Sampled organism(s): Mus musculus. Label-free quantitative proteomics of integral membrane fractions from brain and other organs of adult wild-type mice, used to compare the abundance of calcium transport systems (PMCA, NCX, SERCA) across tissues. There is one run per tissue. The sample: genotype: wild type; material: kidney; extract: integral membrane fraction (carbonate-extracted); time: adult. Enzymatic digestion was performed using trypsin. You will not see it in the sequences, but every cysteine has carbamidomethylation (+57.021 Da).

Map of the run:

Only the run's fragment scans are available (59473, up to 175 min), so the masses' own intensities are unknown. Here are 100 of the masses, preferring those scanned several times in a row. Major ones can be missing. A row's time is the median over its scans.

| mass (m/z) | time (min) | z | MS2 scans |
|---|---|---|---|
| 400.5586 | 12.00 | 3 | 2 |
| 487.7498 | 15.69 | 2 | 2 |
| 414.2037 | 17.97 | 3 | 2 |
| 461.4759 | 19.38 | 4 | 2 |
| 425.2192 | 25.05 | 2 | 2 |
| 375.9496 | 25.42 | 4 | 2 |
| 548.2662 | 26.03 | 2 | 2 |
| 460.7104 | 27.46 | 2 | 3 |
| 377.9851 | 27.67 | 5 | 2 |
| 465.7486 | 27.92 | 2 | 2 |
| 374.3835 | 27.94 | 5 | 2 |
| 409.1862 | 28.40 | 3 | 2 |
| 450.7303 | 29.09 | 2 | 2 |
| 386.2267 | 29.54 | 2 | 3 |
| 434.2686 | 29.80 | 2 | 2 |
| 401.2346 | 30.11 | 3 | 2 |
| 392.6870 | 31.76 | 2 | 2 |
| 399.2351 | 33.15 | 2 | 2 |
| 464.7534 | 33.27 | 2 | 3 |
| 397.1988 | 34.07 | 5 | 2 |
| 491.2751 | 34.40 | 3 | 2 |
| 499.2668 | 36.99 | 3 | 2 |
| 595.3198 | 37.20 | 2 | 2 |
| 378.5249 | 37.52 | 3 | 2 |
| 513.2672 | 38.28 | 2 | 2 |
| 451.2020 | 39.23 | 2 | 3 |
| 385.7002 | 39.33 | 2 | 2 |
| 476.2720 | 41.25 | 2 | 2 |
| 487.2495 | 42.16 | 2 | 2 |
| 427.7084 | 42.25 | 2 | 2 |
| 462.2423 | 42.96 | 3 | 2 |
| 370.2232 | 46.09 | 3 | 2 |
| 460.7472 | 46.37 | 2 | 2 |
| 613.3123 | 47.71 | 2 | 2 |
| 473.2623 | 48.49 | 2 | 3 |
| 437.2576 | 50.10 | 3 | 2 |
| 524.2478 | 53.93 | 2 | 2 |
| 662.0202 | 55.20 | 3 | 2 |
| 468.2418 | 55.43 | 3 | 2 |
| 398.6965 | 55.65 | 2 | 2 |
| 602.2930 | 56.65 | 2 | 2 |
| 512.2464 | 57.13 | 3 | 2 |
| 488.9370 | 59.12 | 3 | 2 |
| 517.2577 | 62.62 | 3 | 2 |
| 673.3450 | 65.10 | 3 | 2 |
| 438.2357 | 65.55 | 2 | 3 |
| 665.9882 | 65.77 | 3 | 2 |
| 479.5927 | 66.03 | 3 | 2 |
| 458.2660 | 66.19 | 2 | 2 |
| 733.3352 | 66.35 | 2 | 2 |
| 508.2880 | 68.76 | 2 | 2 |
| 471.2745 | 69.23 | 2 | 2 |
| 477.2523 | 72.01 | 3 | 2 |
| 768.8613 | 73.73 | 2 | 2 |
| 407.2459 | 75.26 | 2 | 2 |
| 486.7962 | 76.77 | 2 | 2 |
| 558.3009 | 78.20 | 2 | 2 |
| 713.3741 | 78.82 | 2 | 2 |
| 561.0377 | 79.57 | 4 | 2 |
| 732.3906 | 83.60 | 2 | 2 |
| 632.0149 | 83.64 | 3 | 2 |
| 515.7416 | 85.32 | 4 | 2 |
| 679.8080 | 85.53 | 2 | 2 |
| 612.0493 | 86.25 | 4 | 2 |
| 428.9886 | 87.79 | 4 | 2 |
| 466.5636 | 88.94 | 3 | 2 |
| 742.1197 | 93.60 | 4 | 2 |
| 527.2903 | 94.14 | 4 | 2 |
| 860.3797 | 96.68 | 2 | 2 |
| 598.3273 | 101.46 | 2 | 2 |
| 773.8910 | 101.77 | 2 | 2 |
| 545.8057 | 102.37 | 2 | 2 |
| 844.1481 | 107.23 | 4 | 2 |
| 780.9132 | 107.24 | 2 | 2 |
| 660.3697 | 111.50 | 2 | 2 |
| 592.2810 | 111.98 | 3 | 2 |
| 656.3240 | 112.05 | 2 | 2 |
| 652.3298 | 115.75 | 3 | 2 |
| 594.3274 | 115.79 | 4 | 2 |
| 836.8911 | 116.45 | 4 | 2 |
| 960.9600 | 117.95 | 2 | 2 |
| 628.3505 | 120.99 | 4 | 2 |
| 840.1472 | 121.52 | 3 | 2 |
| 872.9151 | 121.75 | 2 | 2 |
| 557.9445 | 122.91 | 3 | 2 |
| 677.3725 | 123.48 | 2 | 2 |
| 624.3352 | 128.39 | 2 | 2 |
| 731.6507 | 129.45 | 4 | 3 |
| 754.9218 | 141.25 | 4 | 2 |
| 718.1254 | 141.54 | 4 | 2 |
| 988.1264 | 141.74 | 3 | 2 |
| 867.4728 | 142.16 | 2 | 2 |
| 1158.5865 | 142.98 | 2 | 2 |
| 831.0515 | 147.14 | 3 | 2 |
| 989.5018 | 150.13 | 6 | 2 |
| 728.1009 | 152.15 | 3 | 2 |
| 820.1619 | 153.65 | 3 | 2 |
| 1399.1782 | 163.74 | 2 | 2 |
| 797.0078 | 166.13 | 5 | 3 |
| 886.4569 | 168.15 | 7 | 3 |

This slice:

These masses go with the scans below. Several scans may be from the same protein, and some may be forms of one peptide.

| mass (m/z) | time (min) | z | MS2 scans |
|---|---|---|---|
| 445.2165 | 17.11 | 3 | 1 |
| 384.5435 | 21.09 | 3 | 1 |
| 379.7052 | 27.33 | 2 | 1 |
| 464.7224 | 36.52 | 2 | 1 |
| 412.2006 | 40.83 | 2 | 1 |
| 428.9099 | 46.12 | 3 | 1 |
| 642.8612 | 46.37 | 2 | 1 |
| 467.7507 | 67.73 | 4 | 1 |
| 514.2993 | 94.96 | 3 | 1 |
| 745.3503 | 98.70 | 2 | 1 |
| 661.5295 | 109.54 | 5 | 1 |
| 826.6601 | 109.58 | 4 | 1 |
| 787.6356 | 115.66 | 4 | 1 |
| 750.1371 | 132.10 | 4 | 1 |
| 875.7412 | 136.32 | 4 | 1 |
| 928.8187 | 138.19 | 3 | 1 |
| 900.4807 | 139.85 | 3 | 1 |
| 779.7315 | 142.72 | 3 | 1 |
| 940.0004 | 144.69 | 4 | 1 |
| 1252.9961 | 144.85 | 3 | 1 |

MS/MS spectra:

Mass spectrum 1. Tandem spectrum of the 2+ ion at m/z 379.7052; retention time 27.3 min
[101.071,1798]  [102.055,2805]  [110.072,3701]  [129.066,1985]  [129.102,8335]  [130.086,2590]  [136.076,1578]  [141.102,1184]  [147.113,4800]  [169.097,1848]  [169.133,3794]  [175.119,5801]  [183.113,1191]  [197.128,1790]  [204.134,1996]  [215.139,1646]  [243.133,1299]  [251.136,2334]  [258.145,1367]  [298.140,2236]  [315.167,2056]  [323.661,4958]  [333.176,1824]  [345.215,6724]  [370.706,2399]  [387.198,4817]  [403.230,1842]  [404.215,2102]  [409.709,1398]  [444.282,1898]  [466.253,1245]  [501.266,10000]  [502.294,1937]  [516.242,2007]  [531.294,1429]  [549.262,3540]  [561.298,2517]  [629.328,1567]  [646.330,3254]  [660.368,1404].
ID: SGLPAEGK
ID confidence: confident
Close rivals: none
From: Bcl-2-like protein 13 (Bcl2l13, P59017)
Explained peaks: 102.055 = Imm-E | 129.102 = y1-H2O | 130.086 = y1-NH3 | 147.113 = y1 | 204.134 = y2 | 251.136 = y5^2+ | 258.145 = b3 | 298.140 = internal-PAE | 315.167 = y3-H2O | 333.176 = y3 | 404.215 = y4 | 501.266 = y5

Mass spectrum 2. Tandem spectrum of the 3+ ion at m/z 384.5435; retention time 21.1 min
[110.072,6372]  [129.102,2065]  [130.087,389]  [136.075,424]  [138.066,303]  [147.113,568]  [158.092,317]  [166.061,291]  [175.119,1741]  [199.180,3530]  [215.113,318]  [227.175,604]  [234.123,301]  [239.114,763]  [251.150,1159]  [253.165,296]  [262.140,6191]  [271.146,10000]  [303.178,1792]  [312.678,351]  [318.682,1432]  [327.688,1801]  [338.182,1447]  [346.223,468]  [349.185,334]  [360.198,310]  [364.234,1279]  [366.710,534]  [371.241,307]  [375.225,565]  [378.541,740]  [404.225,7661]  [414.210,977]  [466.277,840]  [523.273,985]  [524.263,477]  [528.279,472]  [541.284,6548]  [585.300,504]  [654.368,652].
ID: LREEGTKYR
ID confidence: probable
Close rivals: none
From: Solute carrier family 25 member 36 (Slc25a36, Q922G0)
Explained peaks: 136.075 = Imm-Y | 158.092 = y1-NH3 | 175.119 = y1 | 253.165 = b2-NH3 | 312.678 = y5^2+ | 338.182 = y2 | 371.241 = a3 | 378.541 = precursor-H2O^3+ | 466.277 = y3 | 528.279 = b4 | 585.300 = b5

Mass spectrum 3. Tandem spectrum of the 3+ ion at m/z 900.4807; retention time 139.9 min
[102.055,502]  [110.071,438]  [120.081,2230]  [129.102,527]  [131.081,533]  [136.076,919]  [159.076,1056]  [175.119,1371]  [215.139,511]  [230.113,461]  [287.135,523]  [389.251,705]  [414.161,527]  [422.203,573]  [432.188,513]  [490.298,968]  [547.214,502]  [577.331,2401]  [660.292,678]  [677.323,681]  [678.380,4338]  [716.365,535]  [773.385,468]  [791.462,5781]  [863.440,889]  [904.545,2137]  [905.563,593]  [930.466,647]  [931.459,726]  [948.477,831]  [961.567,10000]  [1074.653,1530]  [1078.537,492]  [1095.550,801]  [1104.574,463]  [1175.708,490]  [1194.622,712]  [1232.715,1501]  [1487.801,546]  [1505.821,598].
ID: SAAGYNLTGLFVGSEGTLGIITSTTLR
ID confidence: confident
Close rivals: none
From: Probable D-lactate dehydrogenase, mitochondrial (Ldhd, Q7TNG8)
Explained peaks: 102.055 = Imm-E | 120.081 = Imm-F | 131.081 = a2 | 136.076 = Imm-Y | 159.076 = b2 | 175.119 = y1 | 215.139 = internal-LT | 230.113 = b3 | 287.135 = b4 | 389.251 = y3 | 432.188 = b5-H2O | 490.298 = y4 | 547.214 = b6-NH3 | 577.331 = y5 | 660.292 = b7-NH3 | 677.323 = b7 | 678.380 = y6 | 791.462 = y7 | 904.545 = y8 | 930.466 = b10-H2O | 931.459 = b10-NH3 | 948.477 = b10 | 961.567 = y9 | 1074.653 = y10 | 1095.550 = b11 | 1175.708 = y11 | 1194.622 = b12 | 1232.715 = y12 | 1487.801 = y15-H2O | 1505.821 = y15

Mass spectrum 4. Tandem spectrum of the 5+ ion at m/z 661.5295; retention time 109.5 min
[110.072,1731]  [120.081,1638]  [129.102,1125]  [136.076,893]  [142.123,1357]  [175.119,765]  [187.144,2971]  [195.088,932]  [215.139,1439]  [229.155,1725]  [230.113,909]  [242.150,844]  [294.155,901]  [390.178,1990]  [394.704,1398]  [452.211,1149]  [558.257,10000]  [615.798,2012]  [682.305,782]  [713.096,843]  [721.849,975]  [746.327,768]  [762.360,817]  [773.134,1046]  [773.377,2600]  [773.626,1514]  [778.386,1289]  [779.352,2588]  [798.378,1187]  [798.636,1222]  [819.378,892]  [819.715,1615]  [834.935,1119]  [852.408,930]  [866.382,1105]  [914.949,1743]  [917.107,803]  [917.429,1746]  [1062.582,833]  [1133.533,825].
ID: LTGAIVGHVGDGNFHCILLVDPDDAEEQRR
ID confidence: probable
Close rivals: none
From: Probable D-lactate dehydrogenase, mitochondrial (Ldhd, Q7TNG8)
Explained peaks: 110.072 = Imm-H | 120.081 = Imm-F | 175.119 = y1 | 187.144 = a2 | 195.088 = internal-GH | 215.139 = b2 | 230.113 = internal-TGA | 242.150 = internal-GAI | 294.155 = internal-VGH | 394.704 = y6^2+ | 452.211 = y7^2+ | 558.257 = y9^2+ | 721.849 = y12^2+ | 778.386 = y13^2+ | 819.378 = y21^3+ | 819.715 = y21^3+ M+1 | 834.935 = y14^2+ | 852.408 = y22^3+ | 914.949 = y15^2+ | 917.107 = y24^3+ | 1133.533 = y19-H2O^2+

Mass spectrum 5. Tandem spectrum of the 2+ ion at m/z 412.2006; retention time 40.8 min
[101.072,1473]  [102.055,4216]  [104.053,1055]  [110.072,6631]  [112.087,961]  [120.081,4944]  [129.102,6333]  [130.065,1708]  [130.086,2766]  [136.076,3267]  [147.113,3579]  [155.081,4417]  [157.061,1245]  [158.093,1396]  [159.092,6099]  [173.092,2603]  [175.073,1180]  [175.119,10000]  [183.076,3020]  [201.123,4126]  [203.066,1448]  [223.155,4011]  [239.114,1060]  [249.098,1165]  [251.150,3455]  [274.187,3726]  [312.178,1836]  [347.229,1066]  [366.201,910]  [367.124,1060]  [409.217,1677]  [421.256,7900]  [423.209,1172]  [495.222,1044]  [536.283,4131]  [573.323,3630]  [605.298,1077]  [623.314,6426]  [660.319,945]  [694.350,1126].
ID: EASDFVR
ID confidence: confident
Close rivals: none
From: Solute carrier family 25 member 36 (Slc25a36, Q922G0)
Explained peaks: 102.055 = a1 | 112.087 = Imm-R-NH3 | 120.081 = Imm-F | 158.093 = y1-NH3 | 173.092 = a2 | 175.073 = internal-SD-CO | 175.119 = y1 | 183.076 = b2-H2O | 203.066 = internal-SD | 274.187 = y2 | 421.256 = y3 | 536.283 = y4 | 605.298 = y5-H2O | 623.314 = y5 | 694.350 = y6

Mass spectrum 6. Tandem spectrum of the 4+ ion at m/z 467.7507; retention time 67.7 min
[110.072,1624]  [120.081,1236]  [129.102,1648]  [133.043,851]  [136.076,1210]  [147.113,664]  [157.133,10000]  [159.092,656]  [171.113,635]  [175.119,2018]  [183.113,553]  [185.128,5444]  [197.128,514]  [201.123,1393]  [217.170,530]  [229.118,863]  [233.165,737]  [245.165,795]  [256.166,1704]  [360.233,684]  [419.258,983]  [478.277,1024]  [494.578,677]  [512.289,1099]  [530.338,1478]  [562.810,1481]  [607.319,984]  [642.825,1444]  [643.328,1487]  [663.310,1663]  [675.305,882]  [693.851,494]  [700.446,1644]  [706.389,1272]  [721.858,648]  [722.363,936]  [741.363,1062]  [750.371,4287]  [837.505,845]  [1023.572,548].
ID: ALALGGTCTGEHGIGLGKR
ID confidence: confident
Close rivals: none
From: Probable D-lactate dehydrogenase, mitochondrial (Ldhd, Q7TNG8)
Explained peaks: 110.072 = Imm-H | 133.043 = Imm-C(cam) | 157.133 = a2 | 171.113 = internal-LG | 175.119 = y1 | 185.128 = b2 | 256.166 = b3 | 360.233 = y3 | 419.258 = y8^2+ | 512.289 = y10^2+ | 530.338 = y5 | 562.810 = y11^2+ | 642.825 = y12^2+ | 643.328 = y12^2+ M+1 | 700.446 = y7 | 721.858 = y14^2+ | 722.363 = y14^2+ M+1 | 741.363 = y15-H2O^2+ | 750.371 = y15^2+ | 837.505 = y8 | 1023.572 = y10

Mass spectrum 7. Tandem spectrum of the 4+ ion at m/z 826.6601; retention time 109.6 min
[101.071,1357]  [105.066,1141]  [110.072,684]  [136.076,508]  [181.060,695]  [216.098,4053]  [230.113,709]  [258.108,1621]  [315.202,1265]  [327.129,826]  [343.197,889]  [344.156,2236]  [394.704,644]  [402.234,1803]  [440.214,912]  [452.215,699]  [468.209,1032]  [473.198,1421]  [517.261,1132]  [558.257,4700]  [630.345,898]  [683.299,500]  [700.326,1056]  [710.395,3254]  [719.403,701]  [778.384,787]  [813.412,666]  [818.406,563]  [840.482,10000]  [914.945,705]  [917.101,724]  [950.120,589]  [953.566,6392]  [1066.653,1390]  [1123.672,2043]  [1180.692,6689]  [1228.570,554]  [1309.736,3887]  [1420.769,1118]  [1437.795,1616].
Same neutral mass as scan 4, at another charge and at about the same time. Recurring here: that scan's y6^2+, y7^2+, y9^2+, y13^2+, y15^2+ and y24^3+.
ID: LTGAIVGHVGDGNFHCILLVDPDDAEEQRR
ID confidence: probable
Close rivals: none
From: Probable D-lactate dehydrogenase, mitochondrial (Ldhd, Q7TNG8)
Explained peaks: 101.071 = Imm-Q | 110.072 = Imm-H | 343.197 = b4 | 394.704 = y6^2+ | 452.215 = y7^2+ | 558.257 = y9^2+ | 700.326 = y5-NH3 | 778.384 = y13^2+ | 914.945 = y15^2+ | 917.101 = y24^3+ | 950.120 = y25^3+ | 1228.570 = y21^2+
Apparently also in the isolation window: SQQEGGILPLLDSPAK, charge 2, m/z 826.95; its peaks: 216.098 = b2 | 315.202 = y3 | 344.156 = b3 | 402.234 = y4 | 473.198 = b4 | 517.261 = y5 | 630.345 = y6 | 813.412 = b8 | 840.482 = y8 | 953.566 = y9 | 1066.653 = y10 | 1123.672 = y11 | 1180.692 = y12 | 1309.736 = y13 | 1437.795 = y14

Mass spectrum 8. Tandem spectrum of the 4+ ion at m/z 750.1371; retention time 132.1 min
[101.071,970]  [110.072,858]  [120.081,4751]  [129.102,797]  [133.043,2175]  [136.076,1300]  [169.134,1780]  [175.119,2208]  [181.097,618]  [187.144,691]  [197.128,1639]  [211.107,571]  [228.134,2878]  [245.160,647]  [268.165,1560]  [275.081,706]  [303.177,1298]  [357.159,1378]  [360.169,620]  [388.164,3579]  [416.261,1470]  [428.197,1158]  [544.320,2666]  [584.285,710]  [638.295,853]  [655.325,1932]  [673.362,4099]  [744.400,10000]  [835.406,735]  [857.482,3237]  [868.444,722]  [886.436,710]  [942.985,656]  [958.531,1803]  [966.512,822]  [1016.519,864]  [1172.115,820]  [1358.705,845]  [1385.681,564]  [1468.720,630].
ID: LNCPVAPTLFLEFHGSQQTLAEQLQR
ID confidence: confident
Close rivals: none
From: Probable D-lactate dehydrogenase, mitochondrial (Ldhd, Q7TNG8)
Explained peaks: 101.071 = Imm-Q | 110.072 = Imm-H | 120.081 = Imm-F | 133.043 = Imm-C(cam) | 169.134 = internal-PV-CO | 175.119 = y1 | 197.128 = internal-PV | 211.107 = b2-NH3 | 228.134 = b2 | 268.165 = internal-PVA | 275.081 = internal-NC | 303.177 = y2 | 357.159 = internal-CPV | 360.169 = a3 | 388.164 = b3 | 416.261 = y3 | 428.197 = internal-CPVA | 544.320 = y4 | 584.285 = b5 | 638.295 = b6-NH3 | 655.325 = b6 | 673.362 = y5 | 744.400 = y6 | 835.406 = b8-H2O | 857.482 = y7 | 886.436 = y15^2+ | 942.985 = y16^2+ | 958.531 = y8 | 966.512 = b9 | 1016.519 = y17^2+ | 1172.115 = y20^2+ | 1358.705 = y12

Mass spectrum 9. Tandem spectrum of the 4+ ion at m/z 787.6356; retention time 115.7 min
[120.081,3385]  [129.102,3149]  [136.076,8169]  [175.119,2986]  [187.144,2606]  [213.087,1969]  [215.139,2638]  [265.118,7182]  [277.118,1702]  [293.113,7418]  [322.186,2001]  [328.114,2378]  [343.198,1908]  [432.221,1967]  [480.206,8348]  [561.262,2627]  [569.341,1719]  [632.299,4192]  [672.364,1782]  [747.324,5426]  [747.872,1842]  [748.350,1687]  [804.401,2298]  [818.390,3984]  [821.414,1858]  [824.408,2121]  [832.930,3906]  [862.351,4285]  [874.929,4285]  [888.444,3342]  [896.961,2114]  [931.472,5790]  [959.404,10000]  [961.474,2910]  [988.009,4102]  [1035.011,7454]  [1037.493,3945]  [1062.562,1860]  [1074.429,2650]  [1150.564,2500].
Relative to scan 4, this peptide measures about 156.10 Da lighter. The peaks in common include scan 4's b2 and y1. Moved by the same mass, divided by the ion's charge: scan 4's y9^2+ to 480.206 (y8^2+ here).
ID: LTGAIVGHVGDGNFHCILLVDPDDAEEQR
ID confidence: confident
Close rivals: none
From: Probable D-lactate dehydrogenase, mitochondrial (Ldhd, Q7TNG8)
Explained peaks: 120.081 = Imm-F | 175.119 = y1 | 187.144 = a2 | 213.087 = internal-DP | 215.139 = b2 | 328.114 = internal-DPD | 343.198 = b4 | 432.221 = y3 | 480.206 = y8^2+ | 561.262 = y4 | 632.299 = y5 | 747.324 = y6 | 747.872 = y13-H2O^2+ | 818.390 = b16^2+ | 862.351 = y7 | 874.929 = b17^2+ | 931.472 = b18^2+ | 959.404 = y8 | 988.009 = b19^2+ | 1074.429 = y9

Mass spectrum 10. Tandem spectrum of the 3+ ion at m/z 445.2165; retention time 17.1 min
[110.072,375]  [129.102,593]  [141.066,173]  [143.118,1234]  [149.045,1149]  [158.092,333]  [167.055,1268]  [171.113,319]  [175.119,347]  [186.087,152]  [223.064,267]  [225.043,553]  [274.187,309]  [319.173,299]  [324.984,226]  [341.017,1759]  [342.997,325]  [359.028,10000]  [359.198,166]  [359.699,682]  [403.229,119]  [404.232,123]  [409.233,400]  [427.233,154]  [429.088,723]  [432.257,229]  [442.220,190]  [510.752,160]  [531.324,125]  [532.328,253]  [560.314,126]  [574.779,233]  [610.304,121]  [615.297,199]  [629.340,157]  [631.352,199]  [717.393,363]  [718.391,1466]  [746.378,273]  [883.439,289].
ID: NAGAHHDAQLSGR
ID confidence: probable
Close rivals: none
From: Isoform 2 of Band 4.1-like protein 5 (Epb41l5, Q8BGS1-2)
Explained peaks: 110.072 = Imm-H | 158.092 = a2 | 175.119 = y1 | 186.087 = b2 | 319.173 = y3 | 432.257 = y4 | 442.220 = y8^2+ | 510.752 = y9^2+ | 560.314 = y5 | 574.779 = y11^2+ | 610.304 = y12^2+ | 631.352 = y6 | 746.378 = y7 | 883.439 = y8

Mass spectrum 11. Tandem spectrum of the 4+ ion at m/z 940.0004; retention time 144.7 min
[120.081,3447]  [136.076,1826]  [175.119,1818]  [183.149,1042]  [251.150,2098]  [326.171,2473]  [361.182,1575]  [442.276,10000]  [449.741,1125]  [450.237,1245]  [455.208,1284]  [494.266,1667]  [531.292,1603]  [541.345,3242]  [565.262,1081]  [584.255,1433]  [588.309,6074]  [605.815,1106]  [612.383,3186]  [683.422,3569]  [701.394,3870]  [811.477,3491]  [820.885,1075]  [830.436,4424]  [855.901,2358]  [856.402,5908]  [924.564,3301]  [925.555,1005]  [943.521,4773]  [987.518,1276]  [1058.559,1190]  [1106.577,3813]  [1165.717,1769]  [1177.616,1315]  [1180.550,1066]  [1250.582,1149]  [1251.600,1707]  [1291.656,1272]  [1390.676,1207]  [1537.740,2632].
ID: LHPAPEATVAATCAFPSVQAAVDSTVQILQAAVPVAR
ID confidence: probable
Close rivals: none
From: Probable D-lactate dehydrogenase, mitochondrial (Ldhd, Q7TNG8)
Explained peaks: 120.081 = Imm-F | 175.119 = y1 | 251.150 = b2 | 442.276 = y4 | 449.741 = b9-H2O^2+ | 494.266 = b10^2+ | 541.345 = y5 | 612.383 = y6 | 683.422 = y7 | 811.477 = y8 | 924.564 = y9 | 987.518 = b10 | 1058.559 = b11 | 1390.676 = b14 | 1537.740 = b15

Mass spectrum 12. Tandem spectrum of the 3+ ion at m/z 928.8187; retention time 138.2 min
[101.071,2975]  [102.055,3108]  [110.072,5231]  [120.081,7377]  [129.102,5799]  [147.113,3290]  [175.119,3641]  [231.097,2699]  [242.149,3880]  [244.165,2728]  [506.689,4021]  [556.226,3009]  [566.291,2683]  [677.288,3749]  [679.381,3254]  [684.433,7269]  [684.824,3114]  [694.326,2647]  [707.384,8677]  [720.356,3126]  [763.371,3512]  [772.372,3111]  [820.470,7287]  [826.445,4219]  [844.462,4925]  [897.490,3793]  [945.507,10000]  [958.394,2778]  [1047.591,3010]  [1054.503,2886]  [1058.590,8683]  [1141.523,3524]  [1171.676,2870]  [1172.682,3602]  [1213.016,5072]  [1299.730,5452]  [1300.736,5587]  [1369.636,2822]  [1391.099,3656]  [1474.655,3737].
ID: DTLVHLFAGGCGGTVGAILTCPLEVVK
ID confidence: probable
Close rivals: none
From: Solute carrier family 25 member 36 (Slc25a36, Q922G0)
Explained peaks: 102.055 = Imm-E | 110.072 = Imm-H | 120.081 = Imm-F | 129.102 = y1-H2O | 147.113 = y1 | 242.149 = internal-GAI | 566.291 = b5 | 679.381 = b6 | 684.433 = y6 | 684.824 = b14-H2O^2+ | 826.445 = b7 | 844.462 = y7 | 897.490 = b8 | 945.507 = y8 | 1058.590 = y9 | 1171.676 = y10 | 1172.682 = y10 M+1 | 1299.730 = y12 | 1300.736 = y12 M+1

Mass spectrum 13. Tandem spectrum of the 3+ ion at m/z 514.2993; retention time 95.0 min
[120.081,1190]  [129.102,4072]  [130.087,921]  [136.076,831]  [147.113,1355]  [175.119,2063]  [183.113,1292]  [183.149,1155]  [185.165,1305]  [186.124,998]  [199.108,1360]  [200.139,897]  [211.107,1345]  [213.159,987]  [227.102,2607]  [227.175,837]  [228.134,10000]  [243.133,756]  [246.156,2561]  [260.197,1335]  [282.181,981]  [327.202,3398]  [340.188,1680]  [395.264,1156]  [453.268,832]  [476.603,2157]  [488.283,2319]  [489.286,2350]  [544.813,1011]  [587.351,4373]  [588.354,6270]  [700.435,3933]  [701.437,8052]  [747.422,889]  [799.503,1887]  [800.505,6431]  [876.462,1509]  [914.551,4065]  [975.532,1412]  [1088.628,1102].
ID: LPEILVETKEEIK
ID confidence: probable
Close rivals: none
From: Probable D-lactate dehydrogenase, mitochondrial (Ldhd, Q7TNG8)
Explained peaks: 129.102 = y1-H2O | 130.087 = y1-NH3 | 147.113 = y1 | 183.149 = a2 | 260.197 = y2 | 340.188 = b3 | 453.268 = b4 | 476.603 = y12^3+ | 544.813 = y9^2+ | 747.422 = y6 | 876.462 = y7 | 975.532 = y8 | 1088.628 = y9
Apparently also in the isolation window: INVLVLEAR, charge 2, m/z 513.82; its peaks: 175.119 = y1 | 228.134 = b2 | 246.156 = y2 | 327.202 = b3 | 488.283 = y4 | 587.351 = y5 | 700.435 = y6 | 799.503 = y7

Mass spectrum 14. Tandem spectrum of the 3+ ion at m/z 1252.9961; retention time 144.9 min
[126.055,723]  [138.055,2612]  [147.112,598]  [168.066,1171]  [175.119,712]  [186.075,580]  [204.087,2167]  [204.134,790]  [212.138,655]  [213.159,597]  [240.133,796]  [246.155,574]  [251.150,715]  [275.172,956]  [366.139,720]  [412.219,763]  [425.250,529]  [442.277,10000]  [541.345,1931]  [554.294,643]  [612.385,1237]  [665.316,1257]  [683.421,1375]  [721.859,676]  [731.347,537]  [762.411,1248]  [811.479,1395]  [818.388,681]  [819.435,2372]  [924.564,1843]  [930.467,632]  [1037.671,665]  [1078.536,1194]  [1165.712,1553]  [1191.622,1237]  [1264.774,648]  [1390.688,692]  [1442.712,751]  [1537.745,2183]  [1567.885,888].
Same neutral mass as scan 11, at another charge and at about the same time. Recurring here: scan 11's b15, y1, y4, y5, y6, y7, y8 and y9.
ID: LHPAPEATVAATCAFPSVQAAVDSTVQILQAAVPVAR
ID confidence: probable
Close rivals: none
From: Probable D-lactate dehydrogenase, mitochondrial (Ldhd, Q7TNG8)
Explained peaks: 175.119 = y1 | 246.155 = y2 | 251.150 = b2 | 412.219 = internal-PSVQ | 425.250 = y4-NH3 | 442.277 = y4 | 541.345 = y5 | 554.294 = internal-PSVQAA | 612.385 = y6 | 683.421 = y7 | 811.479 = y8 | 924.564 = y9 | 1165.712 = y11 | 1264.774 = y12 | 1390.688 = b14 | 1537.745 = b15 | 1567.885 = y15

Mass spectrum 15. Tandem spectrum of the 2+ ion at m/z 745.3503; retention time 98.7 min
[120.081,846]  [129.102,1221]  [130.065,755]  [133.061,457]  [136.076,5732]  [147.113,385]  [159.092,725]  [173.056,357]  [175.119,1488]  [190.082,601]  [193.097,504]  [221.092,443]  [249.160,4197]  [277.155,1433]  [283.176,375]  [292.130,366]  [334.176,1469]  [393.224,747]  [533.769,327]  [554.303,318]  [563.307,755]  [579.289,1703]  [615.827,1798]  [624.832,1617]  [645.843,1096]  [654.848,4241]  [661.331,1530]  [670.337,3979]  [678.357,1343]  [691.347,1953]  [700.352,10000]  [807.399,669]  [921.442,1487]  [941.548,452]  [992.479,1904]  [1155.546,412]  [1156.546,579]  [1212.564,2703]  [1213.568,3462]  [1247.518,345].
ID: YLGYANEVGEAFR selected as M+1
ID confidence: possible
Close rivals: none
From: Mitochondrial fission process protein 1 (Mtfp1, Q9CRB8), if the peptide is right
Explained peaks: 120.081 = Imm-F | 136.076 = Imm-Y | 175.119 = y1 | 193.097 = internal-GY-CO | 221.092 = internal-GY | 249.160 = a2 | 277.155 = b2 | 292.130 = internal-GYA | 334.176 = b3 | 393.224 = y3 | 579.289 = y5 | 661.331 = y6-NH3 | 678.357 = y6 | 807.399 = y7 | 921.442 = y8 | 992.479 = y9 | 1155.546 = y10 | 1156.546 = y10 M+1 | 1212.564 = y11 | 1213.568 = y11 M+1

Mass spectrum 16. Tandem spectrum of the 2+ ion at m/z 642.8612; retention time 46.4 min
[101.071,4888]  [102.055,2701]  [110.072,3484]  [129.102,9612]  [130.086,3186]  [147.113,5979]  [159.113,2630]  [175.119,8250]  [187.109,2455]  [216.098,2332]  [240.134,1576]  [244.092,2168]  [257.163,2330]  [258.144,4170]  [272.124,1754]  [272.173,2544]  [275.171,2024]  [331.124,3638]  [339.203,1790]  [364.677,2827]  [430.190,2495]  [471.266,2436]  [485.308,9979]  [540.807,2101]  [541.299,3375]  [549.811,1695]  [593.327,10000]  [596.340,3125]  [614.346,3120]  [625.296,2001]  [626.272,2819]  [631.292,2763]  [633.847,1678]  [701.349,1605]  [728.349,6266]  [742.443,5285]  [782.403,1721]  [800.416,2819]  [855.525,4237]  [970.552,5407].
ID: VSQDLKEPLQK
ID confidence: confident
Close rivals: none
From: Bcl-2-like protein 13 (Bcl2l13, P59017)
Explained peaks: 101.071 = Imm-Q | 102.055 = Imm-E | 129.102 = y1-H2O | 130.086 = y1-NH3 | 147.113 = y1 | 159.113 = a2 | 187.109 = b2 | 216.098 = internal-SQ | 244.092 = internal-QD | 258.144 = y2-NH3 | 275.171 = y2 | 331.124 = internal-SQD | 339.203 = internal-PLQ | 430.190 = b4 | 485.308 = y4 | 540.807 = y9-H2O^2+ | 541.299 = y9-NH3^2+ | 549.811 = y9^2+ | 593.327 = y10^2+ | 596.340 = y5-H2O | 614.346 = y5 | 633.847 = precursor-H2O^2+ | 742.443 = y6 | 782.403 = b7-H2O | 800.416 = b7 | 855.525 = y7 | 970.552 = y8

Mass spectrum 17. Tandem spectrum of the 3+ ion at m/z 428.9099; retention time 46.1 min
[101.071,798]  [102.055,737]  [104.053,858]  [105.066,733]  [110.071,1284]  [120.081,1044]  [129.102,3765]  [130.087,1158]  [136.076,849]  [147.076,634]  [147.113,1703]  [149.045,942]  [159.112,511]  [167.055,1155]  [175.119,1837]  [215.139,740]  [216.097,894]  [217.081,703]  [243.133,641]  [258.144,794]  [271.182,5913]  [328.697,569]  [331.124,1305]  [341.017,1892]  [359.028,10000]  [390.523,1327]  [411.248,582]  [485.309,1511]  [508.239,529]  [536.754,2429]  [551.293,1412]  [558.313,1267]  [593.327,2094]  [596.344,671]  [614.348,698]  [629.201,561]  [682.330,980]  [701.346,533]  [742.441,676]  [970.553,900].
Same neutral mass as scan 16, at another charge and at about the same time. Recurring here: scan 16's y1, y4, y5, y6, y8 and y10^2+.
ID: VSQDLKEPLQK
ID confidence: confident
Close rivals: none
From: Bcl-2-like protein 13 (Bcl2l13, P59017)
Explained peaks: 101.071 = Imm-Q | 102.055 = Imm-E | 129.102 = y1-H2O | 130.087 = y1-NH3 | 147.113 = y1 | 159.112 = a2 | 258.144 = y2-NH3 | 485.309 = y4 | 593.327 = y10^2+ | 596.344 = y5-H2O | 614.348 = y5 | 742.441 = y6 | 970.553 = y8

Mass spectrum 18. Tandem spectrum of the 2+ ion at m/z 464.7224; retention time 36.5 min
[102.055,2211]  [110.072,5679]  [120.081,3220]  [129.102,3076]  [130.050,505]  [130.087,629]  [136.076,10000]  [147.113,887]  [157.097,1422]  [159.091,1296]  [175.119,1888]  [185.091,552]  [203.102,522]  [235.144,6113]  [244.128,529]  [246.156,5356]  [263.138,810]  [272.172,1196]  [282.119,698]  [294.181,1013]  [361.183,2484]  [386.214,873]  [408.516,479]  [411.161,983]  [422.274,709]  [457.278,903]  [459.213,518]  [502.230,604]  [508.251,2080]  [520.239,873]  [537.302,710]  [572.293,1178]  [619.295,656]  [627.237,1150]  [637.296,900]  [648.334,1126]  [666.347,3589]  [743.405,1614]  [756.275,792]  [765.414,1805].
ID: GGNQWNPR
ID confidence: probable
Close rivals: none
From: Isoform 2 of Band 4.1-like protein 5 (Epb41l5, Q8BGS1-2)
Explained peaks: 159.091 = Imm-W | 175.119 = y1 | 272.172 = y2 | 386.214 = y3 | 572.293 = y4

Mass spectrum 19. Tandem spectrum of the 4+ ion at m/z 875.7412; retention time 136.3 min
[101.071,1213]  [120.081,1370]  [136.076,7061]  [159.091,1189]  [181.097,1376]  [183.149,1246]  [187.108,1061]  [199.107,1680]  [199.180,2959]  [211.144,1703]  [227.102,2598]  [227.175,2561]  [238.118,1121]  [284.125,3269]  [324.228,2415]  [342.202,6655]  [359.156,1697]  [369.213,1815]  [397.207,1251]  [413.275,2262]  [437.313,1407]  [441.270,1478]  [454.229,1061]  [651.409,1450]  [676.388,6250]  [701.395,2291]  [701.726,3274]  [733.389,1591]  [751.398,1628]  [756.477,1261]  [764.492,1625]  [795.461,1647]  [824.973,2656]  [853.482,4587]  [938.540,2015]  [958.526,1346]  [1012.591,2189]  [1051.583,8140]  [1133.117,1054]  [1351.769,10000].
ID: LLDVPILLTEQYPEGLGPTVPELGAQGIRPVSK
ID confidence: probable
Close rivals: none
From: Isochorismatase domain-containing protein 2A (Isoc2a, P85094)
Explained peaks: 101.071 = Imm-Q | 136.076 = Imm-Y | 181.097 = internal-PT-H2O | 183.149 = internal-PI-CO | 187.108 = internal-VS | 199.107 = internal-PT | 199.180 = a2 | 211.144 = internal-PI | 227.102 = internal-PE | 227.175 = b2 | 284.125 = internal-PEG | 324.228 = internal-PIL | 342.202 = b3 | 359.156 = internal-TEQ | 369.213 = internal-LGPT | 397.207 = internal-PEGL | 413.275 = a4 | 437.313 = internal-PILL | 441.270 = b4 | 454.229 = internal-PEGLG | 651.409 = b6 | 676.388 = y13^2+ | 701.395 = y21^3+ | 701.726 = y21^3+ M+1 | 756.477 = y7 | 764.492 = b7 | 824.973 = y16^2+ | 853.482 = y17^2+ | 938.540 = y19^2+ | 1012.591 = y10 | 1051.583 = y21^2+ | 1133.117 = y22^2+ | 1351.769 = y13

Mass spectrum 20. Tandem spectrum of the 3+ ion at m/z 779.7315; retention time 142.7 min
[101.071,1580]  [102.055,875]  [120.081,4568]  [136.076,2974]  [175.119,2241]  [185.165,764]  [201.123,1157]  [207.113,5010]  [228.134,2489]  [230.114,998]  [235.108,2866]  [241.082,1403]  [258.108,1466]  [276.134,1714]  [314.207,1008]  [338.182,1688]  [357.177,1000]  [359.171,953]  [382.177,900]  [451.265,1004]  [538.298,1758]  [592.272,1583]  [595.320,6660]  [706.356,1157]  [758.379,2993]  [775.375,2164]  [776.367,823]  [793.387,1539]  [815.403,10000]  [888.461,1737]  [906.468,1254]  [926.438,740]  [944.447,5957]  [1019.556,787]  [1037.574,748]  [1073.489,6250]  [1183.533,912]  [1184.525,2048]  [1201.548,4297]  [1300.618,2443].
ID: SFFQTLSLIVQEEGYGSLYR
ID confidence: confident
Close rivals: none
From: Solute carrier family 25 member 36 (Slc25a36, Q922G0)
Explained peaks: 101.071 = Imm-Q | 102.055 = Imm-E | 120.081 = Imm-F | 136.076 = Imm-Y | 175.119 = y1 | 201.123 = internal-LS | 207.113 = a2 | 228.134 = internal-VQ | 230.114 = internal-QT | 235.108 = b2 | 258.108 = internal-QE | 276.134 = internal-FQ | 314.207 = internal-LSL | 338.182 = y2 | 357.177 = internal-VQE | 382.177 = b3 | 451.265 = y3 | 538.298 = y4 | 592.272 = y10-H2O^2+ | 595.320 = y5 | 706.356 = b6-H2O | 758.379 = y6 | 793.387 = b7-H2O | 815.403 = y7 | 906.468 = b8-H2O | 926.438 = y8-H2O | 944.447 = y8 | 1019.556 = b9-H2O | 1037.574 = b9 | 1073.489 = y9 | 1183.533 = y10-H2O | 1184.525 = y10-NH3 | 1201.548 = y10 | 1300.618 = y11

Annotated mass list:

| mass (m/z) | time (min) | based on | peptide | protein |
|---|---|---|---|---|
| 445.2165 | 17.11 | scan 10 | NAGAHHDAQLSGR | Epb41l5 |
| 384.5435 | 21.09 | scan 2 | LREEGTKYR | Slc25a36 |
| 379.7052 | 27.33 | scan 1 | SGLPAEGK | Bcl2l13 |
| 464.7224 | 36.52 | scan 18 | GGNQWNPR | Epb41l5 |
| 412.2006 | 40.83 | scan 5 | EASDFVR | Slc25a36 |
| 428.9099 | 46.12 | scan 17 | VSQDLKEPLQK | Bcl2l13 |
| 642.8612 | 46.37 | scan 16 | VSQDLKEPLQK | Bcl2l13 |
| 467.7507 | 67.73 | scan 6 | ALALGGTCTGEHGIGLGKR | Ldhd |
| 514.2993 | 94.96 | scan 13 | LPEILVETKEEIK | Ldhd |
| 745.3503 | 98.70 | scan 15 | YLGYANEVGEAFR selected as M+1 (uncertain) | Mtfp1, if the peptide is right |
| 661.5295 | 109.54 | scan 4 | LTGAIVGHVGDGNFHCILLVDPDDAEEQRR | Ldhd |
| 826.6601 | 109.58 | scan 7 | LTGAIVGHVGDGNFHCILLVDPDDAEEQRR | Ldhd |
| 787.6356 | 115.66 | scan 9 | LTGAIVGHVGDGNFHCILLVDPDDAEEQR | Ldhd |
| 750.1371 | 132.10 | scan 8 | LNCPVAPTLFLEFHGSQQTLAEQLQR | Ldhd |
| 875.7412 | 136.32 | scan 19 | LLDVPILLTEQYPEGLGPTVPELGAQGIRPVSK | Isoc2a |
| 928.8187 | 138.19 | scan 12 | DTLVHLFAGGCGGTVGAILTCPLEVVK | Slc25a36 |
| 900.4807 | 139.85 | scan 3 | SAAGYNLTGLFVGSEGTLGIITSTTLR | Ldhd |
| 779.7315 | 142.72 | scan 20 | SFFQTLSLIVQEEGYGSLYR | Slc25a36 |
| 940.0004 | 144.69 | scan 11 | LHPAPEATVAATCAFPSVQAAVDSTVQILQAAVPVAR | Ldhd |
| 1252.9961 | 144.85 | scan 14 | LHPAPEATVAATCAFPSVQAAVDSTVQILQAAVPVAR | Ldhd |

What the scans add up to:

- Scans 1, 16 and 17: 2 peptides of Bcl-2-like protein 13 (Bcl2l13, P59017). These scans cover residues 108-118 and 400-407 of its 434 residues.
- Scans 2, 5, 12 and 20: 4 peptides of Solute carrier family 25 member 36 (Slc25a36, Q922G0). These scans cover residues 5-31, 222-228 and 254-282 of its 311 residues.
- Scans 3, 4, 6, 7, 8, 9, 11, 13 and 14: 7 peptides of Probable D-lactate dehydrogenase, mitochondrial (Ldhd, Q7TNG8). These scans cover residues 212-275, 293-318, 375-387, 391-420 and 432-450 of its 484 residues.
- Scans 10 and 18: 2 peptides of Isoform 2 of Band 4.1-like protein 5 (Epb41l5, Q8BGS1-2). These scans cover residues 456-463 and 486-498 of its 504 residues.